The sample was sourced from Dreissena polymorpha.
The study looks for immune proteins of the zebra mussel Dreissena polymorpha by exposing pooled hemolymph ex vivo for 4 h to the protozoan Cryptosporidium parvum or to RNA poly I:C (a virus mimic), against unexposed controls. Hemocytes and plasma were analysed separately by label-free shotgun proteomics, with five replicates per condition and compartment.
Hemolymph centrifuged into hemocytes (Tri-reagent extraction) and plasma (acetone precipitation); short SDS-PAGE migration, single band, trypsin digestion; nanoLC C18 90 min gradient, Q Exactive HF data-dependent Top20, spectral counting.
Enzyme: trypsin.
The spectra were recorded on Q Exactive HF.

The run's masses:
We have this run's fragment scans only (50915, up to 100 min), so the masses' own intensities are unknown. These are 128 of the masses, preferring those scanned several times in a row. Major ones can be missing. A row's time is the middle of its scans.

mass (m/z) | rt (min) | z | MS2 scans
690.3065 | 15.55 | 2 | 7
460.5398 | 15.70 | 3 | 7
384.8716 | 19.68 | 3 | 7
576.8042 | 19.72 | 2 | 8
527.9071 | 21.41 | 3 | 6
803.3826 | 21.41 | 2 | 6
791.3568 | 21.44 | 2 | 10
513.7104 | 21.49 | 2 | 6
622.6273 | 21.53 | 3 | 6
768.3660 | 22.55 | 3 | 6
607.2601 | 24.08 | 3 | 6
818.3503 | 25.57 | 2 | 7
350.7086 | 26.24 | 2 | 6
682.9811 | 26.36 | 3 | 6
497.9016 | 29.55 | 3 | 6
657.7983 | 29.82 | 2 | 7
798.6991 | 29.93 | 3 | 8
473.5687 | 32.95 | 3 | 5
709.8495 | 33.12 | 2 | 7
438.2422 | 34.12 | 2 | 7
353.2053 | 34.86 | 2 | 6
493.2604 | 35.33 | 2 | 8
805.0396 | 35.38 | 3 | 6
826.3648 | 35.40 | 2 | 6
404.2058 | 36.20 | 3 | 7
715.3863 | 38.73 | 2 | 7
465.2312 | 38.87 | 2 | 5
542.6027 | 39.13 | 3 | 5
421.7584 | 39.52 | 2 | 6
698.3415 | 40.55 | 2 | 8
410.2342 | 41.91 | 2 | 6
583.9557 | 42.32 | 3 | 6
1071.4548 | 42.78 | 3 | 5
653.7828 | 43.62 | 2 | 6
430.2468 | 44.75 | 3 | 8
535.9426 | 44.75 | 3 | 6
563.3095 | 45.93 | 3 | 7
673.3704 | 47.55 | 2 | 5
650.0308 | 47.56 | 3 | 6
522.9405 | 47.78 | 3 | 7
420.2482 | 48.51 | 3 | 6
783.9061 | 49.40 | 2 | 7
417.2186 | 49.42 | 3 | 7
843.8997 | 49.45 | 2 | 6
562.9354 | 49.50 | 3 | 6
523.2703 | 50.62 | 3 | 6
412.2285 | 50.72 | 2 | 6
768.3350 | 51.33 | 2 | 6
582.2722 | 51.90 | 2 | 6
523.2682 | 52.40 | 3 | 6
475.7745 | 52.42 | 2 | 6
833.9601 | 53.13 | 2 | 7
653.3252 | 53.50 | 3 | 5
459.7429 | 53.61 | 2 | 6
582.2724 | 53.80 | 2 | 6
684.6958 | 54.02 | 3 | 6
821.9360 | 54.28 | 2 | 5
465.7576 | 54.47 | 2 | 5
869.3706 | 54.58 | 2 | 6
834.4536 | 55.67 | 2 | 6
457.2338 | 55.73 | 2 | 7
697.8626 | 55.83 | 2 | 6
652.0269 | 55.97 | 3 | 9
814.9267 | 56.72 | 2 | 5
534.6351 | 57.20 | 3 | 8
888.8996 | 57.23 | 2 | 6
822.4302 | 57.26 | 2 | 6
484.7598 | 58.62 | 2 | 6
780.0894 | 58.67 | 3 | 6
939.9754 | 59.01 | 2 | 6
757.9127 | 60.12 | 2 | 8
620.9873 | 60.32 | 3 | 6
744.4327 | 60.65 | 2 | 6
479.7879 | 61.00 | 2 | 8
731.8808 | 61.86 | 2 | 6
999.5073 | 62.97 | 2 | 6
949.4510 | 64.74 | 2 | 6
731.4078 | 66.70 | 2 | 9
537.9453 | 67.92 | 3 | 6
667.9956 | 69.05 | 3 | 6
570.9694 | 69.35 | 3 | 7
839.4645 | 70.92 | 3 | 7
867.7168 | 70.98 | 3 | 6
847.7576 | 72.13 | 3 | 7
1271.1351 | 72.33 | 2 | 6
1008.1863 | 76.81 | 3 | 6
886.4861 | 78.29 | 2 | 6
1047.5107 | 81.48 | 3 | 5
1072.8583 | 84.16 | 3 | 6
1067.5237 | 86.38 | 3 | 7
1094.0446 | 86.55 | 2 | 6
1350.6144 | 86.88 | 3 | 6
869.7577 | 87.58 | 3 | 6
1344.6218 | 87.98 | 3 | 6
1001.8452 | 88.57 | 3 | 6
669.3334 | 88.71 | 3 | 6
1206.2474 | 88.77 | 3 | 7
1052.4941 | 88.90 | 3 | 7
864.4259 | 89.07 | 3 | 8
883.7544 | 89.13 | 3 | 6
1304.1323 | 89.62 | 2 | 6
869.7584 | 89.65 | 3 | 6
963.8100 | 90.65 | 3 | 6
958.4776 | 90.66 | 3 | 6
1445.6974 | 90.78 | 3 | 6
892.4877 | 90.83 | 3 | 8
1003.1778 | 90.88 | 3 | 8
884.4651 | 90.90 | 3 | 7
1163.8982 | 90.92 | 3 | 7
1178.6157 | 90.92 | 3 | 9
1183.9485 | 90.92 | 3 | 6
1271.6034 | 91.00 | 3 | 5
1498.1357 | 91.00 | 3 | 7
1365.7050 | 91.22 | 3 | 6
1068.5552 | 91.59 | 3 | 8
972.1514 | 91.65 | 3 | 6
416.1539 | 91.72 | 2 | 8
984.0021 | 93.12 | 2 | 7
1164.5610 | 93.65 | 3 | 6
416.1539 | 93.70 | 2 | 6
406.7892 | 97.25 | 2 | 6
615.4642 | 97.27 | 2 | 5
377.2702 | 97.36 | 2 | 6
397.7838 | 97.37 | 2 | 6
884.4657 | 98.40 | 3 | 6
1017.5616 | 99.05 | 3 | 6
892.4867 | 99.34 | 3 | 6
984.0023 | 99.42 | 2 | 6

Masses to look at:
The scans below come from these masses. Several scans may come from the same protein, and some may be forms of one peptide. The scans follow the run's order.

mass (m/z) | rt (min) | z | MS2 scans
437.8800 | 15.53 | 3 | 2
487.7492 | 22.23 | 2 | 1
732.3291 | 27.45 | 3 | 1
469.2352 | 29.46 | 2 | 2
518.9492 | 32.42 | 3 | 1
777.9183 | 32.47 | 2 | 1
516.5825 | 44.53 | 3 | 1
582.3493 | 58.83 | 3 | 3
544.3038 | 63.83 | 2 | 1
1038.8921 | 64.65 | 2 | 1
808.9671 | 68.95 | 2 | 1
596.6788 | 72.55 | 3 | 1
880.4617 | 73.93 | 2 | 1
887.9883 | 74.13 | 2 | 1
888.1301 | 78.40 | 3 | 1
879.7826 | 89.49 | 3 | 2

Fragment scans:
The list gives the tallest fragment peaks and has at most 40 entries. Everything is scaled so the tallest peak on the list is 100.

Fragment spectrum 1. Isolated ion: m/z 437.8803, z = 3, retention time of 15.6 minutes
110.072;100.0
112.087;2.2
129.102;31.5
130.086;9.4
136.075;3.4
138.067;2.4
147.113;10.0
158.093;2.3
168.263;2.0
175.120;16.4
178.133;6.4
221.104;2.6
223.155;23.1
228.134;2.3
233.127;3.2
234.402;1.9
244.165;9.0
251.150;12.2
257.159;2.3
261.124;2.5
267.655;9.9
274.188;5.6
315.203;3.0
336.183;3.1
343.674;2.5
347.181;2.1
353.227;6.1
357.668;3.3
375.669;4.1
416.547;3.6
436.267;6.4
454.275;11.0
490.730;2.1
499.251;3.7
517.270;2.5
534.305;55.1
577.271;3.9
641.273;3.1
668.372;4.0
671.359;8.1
Ranked matches:
#1 HINM(ox)EHPYVR (confident, 99%)
Peak annotations:
110.072;100.0 (immonium H)
112.087;2.2 (immonium R-NH3)
129.102;31.5 (?)
130.086;9.4 (?)
136.075;3.4 (immonium Y)
138.067;2.4 (?)
147.113;10.0 (?)
158.093;2.3 (y1-NH3)
168.263;2.0 (?)
175.120;16.4 (y1)
178.133;6.4 (?)
221.104;2.6 (?)
223.155;23.1 (a2)
228.134;2.3 (int IN)
233.127;3.2 (int PY-CO)
234.402;1.9 (?)
244.165;9.0 (?)
251.150;12.2 (b2)
257.159;2.3 (y2-NH3)
261.124;2.5 (int PY)
267.655;9.9 (y4 2+)
274.188;5.6 (y2)
315.203;3.0 (?)
336.183;3.1 (y5 2+)
343.674;2.5 (?)
347.181;2.1 (b3-H2O)
353.227;6.1 (?)
357.668;3.3 (?)
375.669;4.1 (?)
416.547;3.6 (p-CH4SO 3+)
436.267;6.4 (?)
454.275;11.0 (?)
490.730;2.1 (?)
499.251;3.7 (?)
517.270;2.5 (?)
534.305;55.1 (y4)
577.271;3.9 (b5-CH4SO)
641.273;3.1 (b5)
668.372;4.0 (?)
671.359;8.1 (y5)

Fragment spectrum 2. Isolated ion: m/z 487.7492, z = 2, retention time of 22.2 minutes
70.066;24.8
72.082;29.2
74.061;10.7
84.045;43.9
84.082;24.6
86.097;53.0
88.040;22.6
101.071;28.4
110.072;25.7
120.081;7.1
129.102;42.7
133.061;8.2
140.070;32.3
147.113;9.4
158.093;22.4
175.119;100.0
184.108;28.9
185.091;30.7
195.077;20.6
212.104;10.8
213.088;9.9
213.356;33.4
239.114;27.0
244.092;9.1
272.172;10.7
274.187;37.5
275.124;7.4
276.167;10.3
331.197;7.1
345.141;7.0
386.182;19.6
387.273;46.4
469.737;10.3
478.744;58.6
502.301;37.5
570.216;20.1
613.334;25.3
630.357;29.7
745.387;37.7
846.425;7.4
Ranked matches:
#1 QTDQDIVR (confident, 99%)
Peak annotations:
70.066;24.8 (?)
72.082;29.2 (immonium V)
74.061;10.7 (immonium T)
84.045;43.9 (immonium Q-NH3)
84.082;24.6 (?)
86.097;53.0 (immonium L/I)
88.040;22.6 (immonium D)
101.071;28.4 (a1)
110.072;25.7 (?)
120.081;7.1 (?)
129.102;42.7 (?)
133.061;8.2 (?)
140.070;32.3 (?)
147.113;9.4 (?)
158.093;22.4 (y1-NH3)
175.119;100.0 (y1)
184.108;28.9 (?)
185.091;30.7 (?)
195.077;20.6 (?)
212.104;10.8 (b2-H2O)
213.088;9.9 (b2-NH3)
213.356;33.4 (?)
239.114;27.0 (?)
244.092;9.1 (int DQ)
272.172;10.7 (?)
274.187;37.5 (y2)
275.124;7.4 (?)
276.167;10.3 (?)
331.197;7.1 (?)
345.141;7.0 (b3)
386.182;19.6 (?)
387.273;46.4 (y3)
469.737;10.3 (?)
478.744;58.6 (p-H2O 2+)
502.301;37.5 (y4)
570.216;20.1 (b5-H2O)
613.334;25.3 (y5-NH3)
630.357;29.7 (y5)
745.387;37.7 (y6)
846.425;7.4 (y7)

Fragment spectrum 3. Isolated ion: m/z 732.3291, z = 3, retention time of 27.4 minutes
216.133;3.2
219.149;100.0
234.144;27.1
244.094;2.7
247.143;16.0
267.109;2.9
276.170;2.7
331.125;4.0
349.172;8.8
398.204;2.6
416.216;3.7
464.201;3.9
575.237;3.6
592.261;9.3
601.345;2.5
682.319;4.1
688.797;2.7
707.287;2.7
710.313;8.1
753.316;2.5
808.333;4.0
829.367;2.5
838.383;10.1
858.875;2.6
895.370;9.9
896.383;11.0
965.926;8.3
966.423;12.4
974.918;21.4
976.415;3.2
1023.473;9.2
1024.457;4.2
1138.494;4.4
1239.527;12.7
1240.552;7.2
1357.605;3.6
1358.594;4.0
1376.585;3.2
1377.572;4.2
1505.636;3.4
Ranked matches:
#1 FVGTDGIEHTDKSTDQDDSK (confident, 99%)
Peak annotations:
216.133;3.2 (y2-H2O)
219.149;100.0 (a2)
234.144;27.1 (y2)
244.094;2.7 (int DQ)
247.143;16.0 (b2)
267.109;2.9 (int EH)
276.170;2.7 (a3)
331.125;4.0 (int GTDG)
349.172;8.8 (y3)
398.204;2.6 (?)
416.216;3.7 (?)
464.201;3.9 (y4)
575.237;3.6 (y5-NH3)
592.261;9.3 (y5)
601.345;2.5 (?)
682.319;4.1 (?)
688.797;2.7 (y12 2+)
707.287;2.7 (y6)
710.313;8.1 (?)
753.316;2.5 (y13 2+)
808.333;4.0 (y7)
829.367;2.5 (y15-H2O 2+)
838.383;10.1 (y15 2+)
858.875;2.6 (?)
895.370;9.9 (y8)
896.383;11.0 (?)
965.926;8.3 (y18-H2O 2+)
966.423;12.4 (y18-NH3 2+)
974.918;21.4 (y18 2+)
976.415;3.2 (?)
1023.473;9.2 (y9)
1024.457;4.2 (y19 2+)
1138.494;4.4 (y10)
1239.527;12.7 (y11)
1240.552;7.2 (?)
1357.605;3.6 (?)
1358.594;4.0 (y12-H2O)
1376.585;3.2 (y12)
1377.572;4.2 (?)
1505.636;3.4 (y13)

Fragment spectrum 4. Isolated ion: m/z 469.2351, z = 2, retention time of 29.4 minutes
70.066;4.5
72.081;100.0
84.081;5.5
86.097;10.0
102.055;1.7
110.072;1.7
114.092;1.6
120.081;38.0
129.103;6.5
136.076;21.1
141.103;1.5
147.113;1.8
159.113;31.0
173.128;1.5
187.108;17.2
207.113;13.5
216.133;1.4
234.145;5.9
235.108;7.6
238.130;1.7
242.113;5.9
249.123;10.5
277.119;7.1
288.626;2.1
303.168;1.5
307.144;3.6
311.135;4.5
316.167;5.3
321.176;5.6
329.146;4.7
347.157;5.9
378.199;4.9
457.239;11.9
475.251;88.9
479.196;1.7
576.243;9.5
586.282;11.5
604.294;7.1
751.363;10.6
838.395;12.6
Ranked matches:
#1 VSFEPGSSK (confident, 99%)
Peak annotations:
70.066;4.5 (immonium P)
72.081;100.0 (immonium V)
84.081;5.5 (immonium K-NH3)
86.097;10.0 (?)
102.055;1.7 (immonium E)
110.072;1.7 (?)
114.092;1.6 (?)
120.081;38.0 (immonium F)
129.103;6.5 (y1-H2O)
136.076;21.1 (?)
141.103;1.5 (?)
147.113;1.8 (y1)
159.113;31.0 (a2)
173.128;1.5 (?)
187.108;17.2 (b2)
207.113;13.5 (int SF-CO)
216.133;1.4 (y2-H2O)
234.145;5.9 (y2)
235.108;7.6 (int SF)
238.130;1.7 (y5 2+)
242.113;5.9 (int PGS)
249.123;10.5 (int FE-CO)
277.119;7.1 (int FE)
288.626;2.1 (?)
303.168;1.5 (y3-H2O)
307.144;3.6 (?)
311.135;4.5 (?)
316.167;5.3 (b3-H2O)
321.176;5.6 (y3)
329.146;4.7 (int PGSS)
347.157;5.9 (?)
378.199;4.9 (y4)
457.239;11.9 (y5-H2O)
475.251;88.9 (y5)
479.196;1.7 (?)
576.243;9.5 (?)
586.282;11.5 (y6-H2O)
604.294;7.1 (y6)
751.363;10.6 (y7)
838.395;12.6 (y8)

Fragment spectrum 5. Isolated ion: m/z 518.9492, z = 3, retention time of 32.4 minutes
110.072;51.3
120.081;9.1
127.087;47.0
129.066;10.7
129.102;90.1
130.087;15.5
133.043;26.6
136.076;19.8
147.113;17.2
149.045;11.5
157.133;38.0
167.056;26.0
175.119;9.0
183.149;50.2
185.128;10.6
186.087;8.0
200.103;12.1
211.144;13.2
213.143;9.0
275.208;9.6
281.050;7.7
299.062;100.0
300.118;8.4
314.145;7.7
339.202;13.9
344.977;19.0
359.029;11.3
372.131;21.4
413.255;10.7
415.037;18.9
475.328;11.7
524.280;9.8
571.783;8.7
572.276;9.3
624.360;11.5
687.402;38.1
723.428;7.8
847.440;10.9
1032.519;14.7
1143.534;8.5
Ranked matches:
#1 LAPIQGQC(cam)PDSLKK (confident, 99%)
Peak annotations:
110.072;51.3 (?)
120.081;9.1 (?)
127.087;47.0 (?)
129.066;10.7 (?)
129.102;90.1 (y1-H2O)
130.087;15.5 (y1-NH3)
133.043;26.6 (immonium C(cam))
136.076;19.8 (?)
147.113;17.2 (y1)
149.045;11.5 (?)
157.133;38.0 (a2)
167.056;26.0 (?)
175.119;9.0 (?)
183.149;50.2 (?)
185.128;10.6 (b2)
186.087;8.0 (?)
200.103;12.1 (?)
211.144;13.2 (?)
213.143;9.0 (?)
275.208;9.6 (y2)
281.050;7.7 (?)
299.062;100.0 (?)
300.118;8.4 (int PDS)
314.145;7.7 (int QGQ)
339.202;13.9 (int PIQ)
344.977;19.0 (?)
359.029;11.3 (?)
372.131;21.4 (?)
413.255;10.7 (?)
415.037;18.9 (?)
475.328;11.7 (y4)
524.280;9.8 (int PIQGQ)
571.783;8.7 (y10-H2O 2+)
572.276;9.3 (y10-NH3 2+)
624.360;11.5 (?)
687.402;38.1 (y6)
723.428;7.8 (?)
847.440;10.9 (y7)
1032.519;14.7 (y9)
1143.534;8.5 (y10-NH3)

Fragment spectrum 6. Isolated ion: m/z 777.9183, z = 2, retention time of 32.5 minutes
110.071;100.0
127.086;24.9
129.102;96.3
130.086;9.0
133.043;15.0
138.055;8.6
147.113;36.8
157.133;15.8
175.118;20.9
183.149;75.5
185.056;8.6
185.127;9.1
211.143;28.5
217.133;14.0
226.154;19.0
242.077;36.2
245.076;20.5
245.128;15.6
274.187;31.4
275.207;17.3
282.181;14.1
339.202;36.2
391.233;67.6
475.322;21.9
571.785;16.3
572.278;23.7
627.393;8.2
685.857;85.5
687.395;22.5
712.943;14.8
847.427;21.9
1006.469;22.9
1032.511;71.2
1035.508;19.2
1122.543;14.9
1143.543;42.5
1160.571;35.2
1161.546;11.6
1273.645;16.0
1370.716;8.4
The same neutral mass as scan 5, at another charge and at about the same time. Shared peaks include that scan's b2, y1, y2, y4, y6, y7 and y9.
Ranked matches:
#1 LAPIQGQC(cam)PDSLKK (confident, 99%)
Peak annotations:
110.071;100.0 (?)
127.086;24.9 (?)
129.102;96.3 (y1-H2O)
130.086;9.0 (y1-NH3)
133.043;15.0 (immonium C(cam))
138.055;8.6 (?)
147.113;36.8 (y1)
157.133;15.8 (a2)
175.118;20.9 (?)
183.149;75.5 (?)
185.056;8.6 (?)
185.127;9.1 (b2)
211.143;28.5 (?)
217.133;14.0 (?)
226.154;19.0 (?)
242.077;36.2 (?)
245.076;20.5 (?)
245.128;15.6 (?)
274.187;31.4 (?)
275.207;17.3 (y2)
282.181;14.1 (b3)
339.202;36.2 (int PIQ)
391.233;67.6 (?)
475.322;21.9 (y4)
571.785;16.3 (y10-H2O 2+)
572.278;23.7 (y10-NH3 2+)
627.393;8.2 (?)
685.857;85.5 (y12 2+)
687.395;22.5 (y6)
712.943;14.8 (?)
847.427;21.9 (y7)
1006.469;22.9 (?)
1032.511;71.2 (y9)
1035.508;19.2 (?)
1122.543;14.9 (?)
1143.543;42.5 (y10-NH3)
1160.571;35.2 (y10)
1161.546;11.6 (?)
1273.645;16.0 (y11)
1370.716;8.4 (y12)

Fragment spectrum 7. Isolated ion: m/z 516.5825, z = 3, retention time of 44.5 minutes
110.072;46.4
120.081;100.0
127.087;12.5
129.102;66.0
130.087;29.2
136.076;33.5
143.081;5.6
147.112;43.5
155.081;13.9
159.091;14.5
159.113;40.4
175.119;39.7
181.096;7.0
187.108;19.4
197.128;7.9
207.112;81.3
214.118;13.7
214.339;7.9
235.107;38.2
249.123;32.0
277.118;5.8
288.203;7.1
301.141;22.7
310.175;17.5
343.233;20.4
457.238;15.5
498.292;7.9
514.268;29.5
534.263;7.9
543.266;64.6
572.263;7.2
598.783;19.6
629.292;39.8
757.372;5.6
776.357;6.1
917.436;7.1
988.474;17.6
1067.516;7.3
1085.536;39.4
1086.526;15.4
Compared with scan 4, the neutral mass is about 610.27 Da heavier. Recurring here: scan 4's b2 and y1. Shifted by that mass, divided by the ion's charge: that scan's y4 to 988.474 (y9 here), y5 2+ to 543.266 (y10 2+ here).
Ranked matches:
#1 VSFEPGSSKN(deam)GFYK (confident, 99%)
Peak annotations:
110.072;46.4 (?)
120.081;100.0 (immonium F)
127.087;12.5 (int PG-CO)
129.102;66.0 (y1-H2O)
130.087;29.2 (y1-NH3)
136.076;33.5 (immonium Y)
143.081;5.6 (?)
147.112;43.5 (y1)
155.081;13.9 (int PG)
159.091;14.5 (?)
159.113;40.4 (a2)
175.119;39.7 (?)
181.096;7.0 (?)
187.108;19.4 (b2)
197.128;7.9 (?)
207.112;81.3 (int SF-CO)
214.118;13.7 (?)
214.339;7.9 (?)
235.107;38.2 (int SF)
249.123;32.0 (y4-NH3 2+)
277.118;5.8 (int FE)
288.203;7.1 (?)
301.141;22.7 (?)
310.175;17.5 (y2)
343.233;20.4 (?)
457.238;15.5 (int PGSSK)
498.292;7.9 (?)
514.268;29.5 (y4)
534.263;7.9 (y10-H2O 2+)
543.266;64.6 (y10 2+)
572.263;7.2 (int PGSSKN(deam))
598.783;19.6 (y11-H2O 2+)
629.292;39.8 (y5)
757.372;5.6 (?)
776.357;6.1 (?)
917.436;7.1 (?)
988.474;17.6 (y9)
1067.516;7.3 (y10-H2O)
1085.536;39.4 (?)
1086.526;15.4 (?)

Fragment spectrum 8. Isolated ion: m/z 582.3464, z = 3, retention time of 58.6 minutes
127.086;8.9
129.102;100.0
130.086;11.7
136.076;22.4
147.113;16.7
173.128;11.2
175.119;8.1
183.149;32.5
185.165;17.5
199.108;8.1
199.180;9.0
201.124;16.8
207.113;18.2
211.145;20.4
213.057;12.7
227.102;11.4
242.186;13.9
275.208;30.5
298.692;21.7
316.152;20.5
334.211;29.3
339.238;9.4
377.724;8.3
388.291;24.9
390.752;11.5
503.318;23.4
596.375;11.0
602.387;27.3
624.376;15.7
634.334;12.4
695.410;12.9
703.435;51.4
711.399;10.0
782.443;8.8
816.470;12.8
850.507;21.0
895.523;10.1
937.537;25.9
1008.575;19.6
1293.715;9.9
Ranked matches:
#1 IPLKDGIASFTVDIKK (confident, 99%)
Peak annotations:
127.086;8.9 (?)
129.102;100.0 (y1-H2O)
130.086;11.7 (y1-NH3)
136.076;22.4 (?)
147.113;16.7 (y1)
173.128;11.2 (int TV-CO)
175.119;8.1 (?)
183.149;32.5 (a2)
185.165;17.5 (?)
199.108;8.1 (?)
199.180;9.0 (?)
201.124;16.8 (int TV)
207.113;18.2 (?)
211.145;20.4 (b2)
213.057;12.7 (?)
227.102;11.4 (?)
242.186;13.9 (int LK)
275.208;30.5 (y2)
298.692;21.7 (?)
316.152;20.5 (int TVD)
334.211;29.3 (?)
339.238;9.4 (int PLK)
377.724;8.3 (?)
388.291;24.9 (y3)
390.752;11.5 (?)
503.318;23.4 (y4)
596.375;11.0 (a6)
602.387;27.3 (y5)
624.376;15.7 (b6)
634.334;12.4 (?)
695.410;12.9 (?)
703.435;51.4 (y6)
711.399;10.0 (y13 2+)
782.443;8.8 (?)
816.470;12.8 (y15 2+)
850.507;21.0 (y7)
895.523;10.1 (b9)
937.537;25.9 (y8)
1008.575;19.6 (y9)
1293.715;9.9 (y12)

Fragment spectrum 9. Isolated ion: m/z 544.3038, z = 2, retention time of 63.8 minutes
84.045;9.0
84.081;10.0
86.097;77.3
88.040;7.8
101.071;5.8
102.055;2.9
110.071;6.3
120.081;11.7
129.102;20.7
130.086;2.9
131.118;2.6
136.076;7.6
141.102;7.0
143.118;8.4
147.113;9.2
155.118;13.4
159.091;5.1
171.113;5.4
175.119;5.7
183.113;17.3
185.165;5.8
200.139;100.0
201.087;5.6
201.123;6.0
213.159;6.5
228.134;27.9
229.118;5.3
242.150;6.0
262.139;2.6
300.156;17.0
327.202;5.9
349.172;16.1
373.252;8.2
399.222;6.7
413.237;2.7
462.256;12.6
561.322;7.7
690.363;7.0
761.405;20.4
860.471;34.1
Ranked matches:
#1 NIVAEVLSDK (confident, 99%)
Peak annotations:
84.045;9.0 (immonium E-H2O)
84.081;10.0 (immonium K-NH3)
86.097;77.3 (immonium L/I)
88.040;7.8 (immonium D)
101.071;5.8 (?)
102.055;2.9 (immonium E)
110.071;6.3 (?)
120.081;11.7 (?)
129.102;20.7 (y1-H2O)
130.086;2.9 (y1-NH3)
131.118;2.6 (?)
136.076;7.6 (?)
141.102;7.0 (?)
143.118;8.4 (int VA-CO)
147.113;9.2 (y1)
155.118;13.4 (?)
159.091;5.1 (?)
171.113;5.4 (int VA)
175.119;5.7 (?)
183.113;17.3 (int LS-H2O)
185.165;5.8 (int IV-CO)
200.139;100.0 (a2)
201.087;5.6 (int AE)
201.123;6.0 (int LS)
213.159;6.5 (int IV)
228.134;27.9 (b2)
229.118;5.3 (int EV)
242.150;6.0 (?)
262.139;2.6 (y2)
300.156;17.0 (int VAE)
327.202;5.9 (b3)
349.172;16.1 (y3)
373.252;8.2 (?)
399.222;6.7 (int VAEV)
413.237;2.7 (int IVAE)
462.256;12.6 (y4)
561.322;7.7 (y5)
690.363;7.0 (y6)
761.405;20.4 (y7)
860.471;34.1 (y8)

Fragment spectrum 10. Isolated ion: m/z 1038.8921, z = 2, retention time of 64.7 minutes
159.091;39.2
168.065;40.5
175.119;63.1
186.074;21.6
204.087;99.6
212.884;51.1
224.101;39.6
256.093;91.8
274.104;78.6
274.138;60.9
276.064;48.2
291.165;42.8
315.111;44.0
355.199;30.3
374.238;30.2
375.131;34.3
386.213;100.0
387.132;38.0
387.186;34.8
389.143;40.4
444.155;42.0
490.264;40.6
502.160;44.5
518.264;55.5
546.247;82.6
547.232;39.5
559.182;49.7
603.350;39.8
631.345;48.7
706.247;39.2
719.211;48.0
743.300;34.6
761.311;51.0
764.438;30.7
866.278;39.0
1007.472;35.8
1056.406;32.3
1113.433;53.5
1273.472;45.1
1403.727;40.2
Ranked matches: unassigned

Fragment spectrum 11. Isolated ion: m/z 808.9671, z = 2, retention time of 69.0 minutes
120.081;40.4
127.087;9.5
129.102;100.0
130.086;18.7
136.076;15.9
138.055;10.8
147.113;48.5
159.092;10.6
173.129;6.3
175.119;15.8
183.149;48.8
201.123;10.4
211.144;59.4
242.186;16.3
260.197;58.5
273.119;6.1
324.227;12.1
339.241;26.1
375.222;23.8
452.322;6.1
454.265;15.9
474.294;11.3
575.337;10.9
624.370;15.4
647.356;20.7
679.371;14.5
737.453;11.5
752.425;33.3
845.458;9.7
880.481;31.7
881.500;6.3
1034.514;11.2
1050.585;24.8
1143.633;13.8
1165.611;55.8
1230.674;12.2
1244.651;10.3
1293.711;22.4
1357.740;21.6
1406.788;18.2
Relative to scan 8, this peptide measures about 128.10 Da lighter. The peaks in common include that scan's b2, b6 and y1. Shifted by that mass: that scan's y3 to 260.197 (y2 here), y4 to 375.222 (y3 here), y5 to 474.294 (y4 here), y6 to 575.337 (y5 here), y9 to 880.481 (y8 here).
Ranked matches:
#1 IPLKDGIASFTVDIK (confident, 99%)
Peak annotations:
120.081;40.4 (immonium F)
127.087;9.5 (?)
129.102;100.0 (y1-H2O)
130.086;18.7 (y1-NH3)
136.076;15.9 (?)
138.055;10.8 (?)
147.113;48.5 (y1)
159.092;10.6 (?)
173.129;6.3 (int TV-CO)
175.119;15.8 (?)
183.149;48.8 (a2)
201.123;10.4 (int TV)
211.144;59.4 (b2)
242.186;16.3 (y2-H2O)
260.197;58.5 (y2)
273.119;6.1 (?)
324.227;12.1 (b3)
339.241;26.1 (int PLK)
375.222;23.8 (y3)
452.322;6.1 (b4)
454.265;15.9 (int PLKD)
474.294;11.3 (y4)
575.337;10.9 (y5)
624.370;15.4 (b6)
647.356;20.7 (y12 2+)
679.371;14.5 (b13 2+)
737.453;11.5 (b7)
752.425;33.3 (y14 2+)
845.458;9.7 (?)
880.481;31.7 (y8)
881.500;6.3 (?)
1034.514;11.2 (?)
1050.585;24.8 (y10)
1143.633;13.8 (b11)
1165.611;55.8 (y11)
1230.674;12.2 (?)
1244.651;10.3 (?)
1293.711;22.4 (y12)
1357.740;21.6 (b13)
1406.788;18.2 (y13)

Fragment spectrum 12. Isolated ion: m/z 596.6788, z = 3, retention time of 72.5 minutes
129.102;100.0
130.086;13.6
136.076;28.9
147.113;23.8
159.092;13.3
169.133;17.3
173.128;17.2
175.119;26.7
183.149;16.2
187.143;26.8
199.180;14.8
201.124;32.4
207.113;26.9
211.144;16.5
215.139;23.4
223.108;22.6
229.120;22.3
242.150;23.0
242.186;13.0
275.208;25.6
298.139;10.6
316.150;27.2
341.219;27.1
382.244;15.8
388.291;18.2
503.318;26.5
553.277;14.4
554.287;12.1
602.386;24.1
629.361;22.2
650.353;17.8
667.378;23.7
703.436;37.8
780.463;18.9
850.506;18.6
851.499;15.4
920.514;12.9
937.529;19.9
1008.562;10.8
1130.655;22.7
Ranked matches:
#1 (carb)-IPLKDGIASFTVDIKK (doubtful, 30%)
#2 IPLK(carb)DGIASFTVDIKK (doubtful, 10%)
Same sequence; the site is what is uncertain.
Peak annotations under the best match:
129.102;100.0 (a1)
130.086;13.6 (y1-NH3)
136.076;28.9 (?)
147.113;23.8 (y1)
159.092;13.3 (?)
169.133;17.3 (?)
173.128;17.2 (int TV-CO)
175.119;26.7 (?)
183.149;16.2 (int PL-CO)
187.143;26.8 (?)
199.180;14.8 (?)
201.124;32.4 (int TV)
207.113;26.9 (?)
211.144;16.5 (int PL)
215.139;23.4 (?)
223.108;22.6 (?)
229.120;22.3 (int DI)
242.150;23.0 (int GIA)
242.186;13.0 (int LK)
275.208;25.6 (y2)
298.139;10.6 (int TVD-H2O)
316.150;27.2 (int TVD)
341.219;27.1 (?)
382.244;15.8 (?)
388.291;18.2 (y3)
503.318;26.5 (y4)
553.277;14.4 (?)
554.287;12.1 (?)
602.386;24.1 (y5)
629.361;22.2 (?)
650.353;17.8 (b6-NH3)
667.378;23.7 (b6)
703.436;37.8 (y6)
780.463;18.9 (b7)
850.506;18.6 (y7)
851.499;15.4 (b8)
920.514;12.9 (b9-H2O)
937.529;19.9 (y8)
1008.562;10.8 (?)
1130.655;22.7 (?)

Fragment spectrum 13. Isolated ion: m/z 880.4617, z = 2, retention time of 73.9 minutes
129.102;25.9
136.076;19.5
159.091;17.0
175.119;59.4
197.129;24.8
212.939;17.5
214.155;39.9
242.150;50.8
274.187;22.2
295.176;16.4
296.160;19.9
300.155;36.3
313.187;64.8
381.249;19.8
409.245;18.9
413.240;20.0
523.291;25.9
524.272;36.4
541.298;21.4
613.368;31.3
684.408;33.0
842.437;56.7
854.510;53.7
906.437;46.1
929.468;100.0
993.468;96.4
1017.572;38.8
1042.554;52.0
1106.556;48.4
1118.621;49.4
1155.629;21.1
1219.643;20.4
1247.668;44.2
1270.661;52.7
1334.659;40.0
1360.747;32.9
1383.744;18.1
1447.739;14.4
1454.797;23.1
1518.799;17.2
Ranked matches:
#1 QLAIDLISPTAM(ox)TVDR (fairly confident, 90%)
Peak annotations:
129.102;25.9 (?)
136.076;19.5 (?)
159.091;17.0 (?)
175.119;59.4 (y1)
197.129;24.8 (?)
212.939;17.5 (?)
214.155;39.9 (a2)
242.150;50.8 (b2)
274.187;22.2 (?)
295.176;16.4 (b3-H2O)
296.160;19.9 (b3-NH3)
300.155;36.3 (int AID)
313.187;64.8 (b3)
381.249;19.8 (?)
409.245;18.9 (b4-NH3)
413.240;20.0 (int LAID)
523.291;25.9 (b5-H2O)
524.272;36.4 (b5-NH3)
541.298;21.4 (b5)
613.368;31.3 (?)
684.408;33.0 (?)
842.437;56.7 (y8-CH4SO)
854.510;53.7 (b8)
906.437;46.1 (y8)
929.468;100.0 (y9-CH4SO)
993.468;96.4 (y9)
1017.572;38.8 (?)
1042.554;52.0 (y10-CH4SO)
1106.556;48.4 (y10)
1118.621;49.4 (?)
1155.629;21.1 (?)
1219.643;20.4 (y11)
1247.668;44.2 (?)
1270.661;52.7 (b12)
1334.659;40.0 (y12)
1360.747;32.9 (?)
1383.744;18.1 (y13-CH4SO)
1447.739;14.4 (y13)
1454.797;23.1 (?)
1518.799;17.2 (y14)

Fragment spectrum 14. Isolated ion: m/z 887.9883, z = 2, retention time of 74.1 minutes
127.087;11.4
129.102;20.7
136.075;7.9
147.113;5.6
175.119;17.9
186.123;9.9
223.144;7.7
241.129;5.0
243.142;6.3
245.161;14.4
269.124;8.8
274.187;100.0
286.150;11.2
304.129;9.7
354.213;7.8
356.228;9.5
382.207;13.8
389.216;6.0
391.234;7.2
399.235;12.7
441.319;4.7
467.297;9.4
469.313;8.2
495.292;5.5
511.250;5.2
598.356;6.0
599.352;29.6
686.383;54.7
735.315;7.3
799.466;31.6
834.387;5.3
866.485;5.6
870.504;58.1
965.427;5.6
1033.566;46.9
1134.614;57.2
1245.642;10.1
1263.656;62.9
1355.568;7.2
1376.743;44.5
Ranked matches:
#1 LGGK(carb)LETYAISPIDVR (fairly confident, 90%)
Peak annotations:
127.087;11.4 (?)
129.102;20.7 (?)
136.075;7.9 (immonium Y)
147.113;5.6 (?)
175.119;17.9 (y1)
186.123;9.9 (?)
223.144;7.7 (?)
241.129;5.0 (?)
243.142;6.3 (?)
245.161;14.4 (?)
269.124;8.8 (?)
274.187;100.0 (y2)
286.150;11.2 (int GGK(carb))
304.129;9.7 (?)
354.213;7.8 (?)
356.228;9.5 (?)
382.207;13.8 (b4-NH3)
389.216;6.0 (y3)
391.234;7.2 (?)
399.235;12.7 (b4)
441.319;4.7 (?)
467.297;9.4 (?)
469.313;8.2 (?)
495.292;5.5 (b5-NH3)
511.250;5.2 (?)
598.356;6.0 (?)
599.352;29.6 (y5)
686.383;54.7 (y6)
735.315;7.3 (?)
799.466;31.6 (y7)
834.387;5.3 (?)
866.485;5.6 (?)
870.504;58.1 (y8)
965.427;5.6 (?)
1033.566;46.9 (y9)
1134.614;57.2 (y10)
1245.642;10.1 (y11-H2O)
1263.656;62.9 (y11)
1355.568;7.2 (?)
1376.743;44.5 (y12)

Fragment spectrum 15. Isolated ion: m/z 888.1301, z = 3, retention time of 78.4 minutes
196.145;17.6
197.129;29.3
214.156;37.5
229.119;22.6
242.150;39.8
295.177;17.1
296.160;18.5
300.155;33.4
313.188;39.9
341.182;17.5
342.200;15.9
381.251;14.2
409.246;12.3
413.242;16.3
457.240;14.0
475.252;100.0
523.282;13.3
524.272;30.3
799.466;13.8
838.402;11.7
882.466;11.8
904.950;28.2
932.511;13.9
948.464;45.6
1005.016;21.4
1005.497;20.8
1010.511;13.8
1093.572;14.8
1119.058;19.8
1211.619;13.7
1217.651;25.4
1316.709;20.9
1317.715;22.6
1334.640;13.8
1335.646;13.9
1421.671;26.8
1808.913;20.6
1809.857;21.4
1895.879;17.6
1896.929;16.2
Compared with scan 13, the neutral mass is about 902.46 Da heavier. The peaks in common include that scan's b2 and b3. Moved by the same mass: scan 13's y8 to 1808.913 (y17 here).
Ranked matches:
#1 QLAIDLISPTAMTVDRVSFEPGSSK (fairly confident, 90%)
Peak annotations:
196.145;17.6 (?)
197.129;29.3 (?)
214.156;37.5 (a2)
229.119;22.6 (int ID)
242.150;39.8 (b2)
295.177;17.1 (b3-H2O)
296.160;18.5 (b3-NH3)
300.155;33.4 (int AID)
313.188;39.9 (b3)
341.182;17.5 (?)
342.200;15.9 (?)
381.251;14.2 (?)
409.246;12.3 (b4-NH3)
413.242;16.3 (int LAID)
457.240;14.0 (y5-H2O)
475.252;100.0 (y5)
523.282;13.3 (b5-H2O)
524.272;30.3 (b5-NH3)
799.466;13.8 (?)
838.402;11.7 (y8)
882.466;11.8 (p-NH3 3+)
904.950;28.2 (y17 2+)
932.511;13.9 (?)
948.464;45.6 (y18 2+)
1005.016;21.4 (y19 2+)
1005.497;20.8 (?)
1010.511;13.8 (?)
1093.572;14.8 (y10)
1119.058;19.8 (y21 2+)
1211.619;13.7 (?)
1217.651;25.4 (?)
1316.709;20.9 (?)
1317.715;22.6 (?)
1334.640;13.8 (?)
1335.646;13.9 (?)
1421.671;26.8 (?)
1808.913;20.6 (y17)
1809.857;21.4 (?)
1895.879;17.6 (y18)
1896.929;16.2 (?)

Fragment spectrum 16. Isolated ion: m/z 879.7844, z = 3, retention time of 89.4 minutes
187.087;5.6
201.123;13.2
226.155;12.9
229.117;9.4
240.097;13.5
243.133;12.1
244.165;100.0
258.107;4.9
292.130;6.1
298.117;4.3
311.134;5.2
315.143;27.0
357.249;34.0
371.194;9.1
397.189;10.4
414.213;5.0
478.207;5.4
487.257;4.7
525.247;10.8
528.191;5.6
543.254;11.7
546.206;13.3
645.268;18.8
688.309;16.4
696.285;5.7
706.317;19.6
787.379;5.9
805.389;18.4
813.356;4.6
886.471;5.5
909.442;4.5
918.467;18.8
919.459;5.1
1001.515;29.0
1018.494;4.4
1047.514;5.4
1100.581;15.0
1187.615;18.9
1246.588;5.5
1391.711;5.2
Ranked matches:
#1 EVWQYVLEQAGFSVDDDSLVIPK (fairly confident, 90%)
Peak annotations:
187.087;5.6 (?)
201.123;13.2 (a2)
226.155;12.9 (y2-H2O)
229.117;9.4 (b2)
240.097;13.5 (int EQ-H2O)
243.133;12.1 (int LE)
244.165;100.0 (y2)
258.107;4.9 (int EQ)
292.130;6.1 (int QY)
298.117;4.3 (?)
311.134;5.2 (?)
315.143;27.0 (int WQ)
357.249;34.0 (y3)
371.194;9.1 (int LEQ)
397.189;10.4 (b3-H2O)
414.213;5.0 (int VWQ)
478.207;5.4 (int WQY)
487.257;4.7 (?)
525.247;10.8 (b4-H2O)
528.191;5.6 (?)
543.254;11.7 (b4)
546.206;13.3 (?)
645.268;18.8 (?)
688.309;16.4 (b5-H2O)
696.285;5.7 (?)
706.317;19.6 (b5)
787.379;5.9 (b6-H2O)
805.389;18.4 (b6)
813.356;4.6 (?)
886.471;5.5 (?)
909.442;4.5 (?)
918.467;18.8 (b7)
919.459;5.1 (?)
1001.515;29.0 (y9)
1018.494;4.4 (?)
1047.514;5.4 (b8)
1100.581;15.0 (y10)
1187.615;18.9 (y11)
1246.588;5.5 (b10)
1391.711;5.2 (y13)

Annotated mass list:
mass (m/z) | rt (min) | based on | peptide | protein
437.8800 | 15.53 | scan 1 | HINM(ox)EHPYVR | Caspase-8 (A0A9D4DGD4)
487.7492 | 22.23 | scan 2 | QTDQDIVR | V-type proton ATPase subunit E (A0A9D4HSQ5)
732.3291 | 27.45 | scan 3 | FVGTDGIEHTDKSTDQDDSK | Sema domain-containing protein (A0A9D4K3P0)
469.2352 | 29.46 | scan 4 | VSFEPGSSK | Macroglobulin domain-containing protein (A0A9D4JVX0)
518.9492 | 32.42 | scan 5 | LAPIQGQC(cam)PDSLKK | MD-2-related lipid-recognition domain-containing protein (A0A9D4K845)
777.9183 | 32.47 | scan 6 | LAPIQGQC(cam)PDSLKK | MD-2-related lipid-recognition domain-containing protein (A0A9D4K845)
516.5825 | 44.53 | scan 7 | VSFEPGSSKN(deam)GFYK | Macroglobulin domain-containing protein (A0A9D4JVX0)
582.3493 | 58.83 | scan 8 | IPLKDGIASFTVDIKK | Macroglobulin domain-containing protein (A0A9D4JVX0)
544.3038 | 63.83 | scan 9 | NIVAEVLSDK | Caspase-8 (A0A9D4DGD4)
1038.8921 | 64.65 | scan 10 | unknown | -
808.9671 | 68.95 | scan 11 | IPLKDGIASFTVDIK | Macroglobulin domain-containing protein (A0A9D4JVX0)
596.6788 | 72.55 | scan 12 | (carb)-IPLKDGIASFTVDIKK (only a guess) | Macroglobulin domain-containing protein (A0A9D4JVX0), if the peptide is right
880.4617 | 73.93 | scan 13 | QLAIDLISPTAM(ox)TVDR | Macroglobulin domain-containing protein (A0A9D4JVX0)
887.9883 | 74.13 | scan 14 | LGGK(carb)LETYAISPIDVR | Macroglobulin domain-containing protein (A0A9D4JVX0)
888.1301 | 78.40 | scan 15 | QLAIDLISPTAMTVDRVSFEPGSSK | Macroglobulin domain-containing protein (A0A9D4JVX0)
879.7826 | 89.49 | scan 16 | EVWQYVLEQAGFSVDDDSLVIPK | Caspase-8 (A0A9D4DGD4)

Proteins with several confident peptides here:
- Scans 1, 9 and 16: 3 peptides of Caspase-8 (DPMN_182807, A0A9D4DGD4). These scans cover residues 460-469, 653-675 and 729-738 of its 780 residues.
- Scans 4, 7, 8, 11, 13, 14 and 15: 7 peptides of Macroglobulin domain-containing protein (DPMN_128610, A0A9D4JVX0). These scans cover residues 12-41, 61-76 and 143-158 of its 238 residues. Scan 12 may belong here too.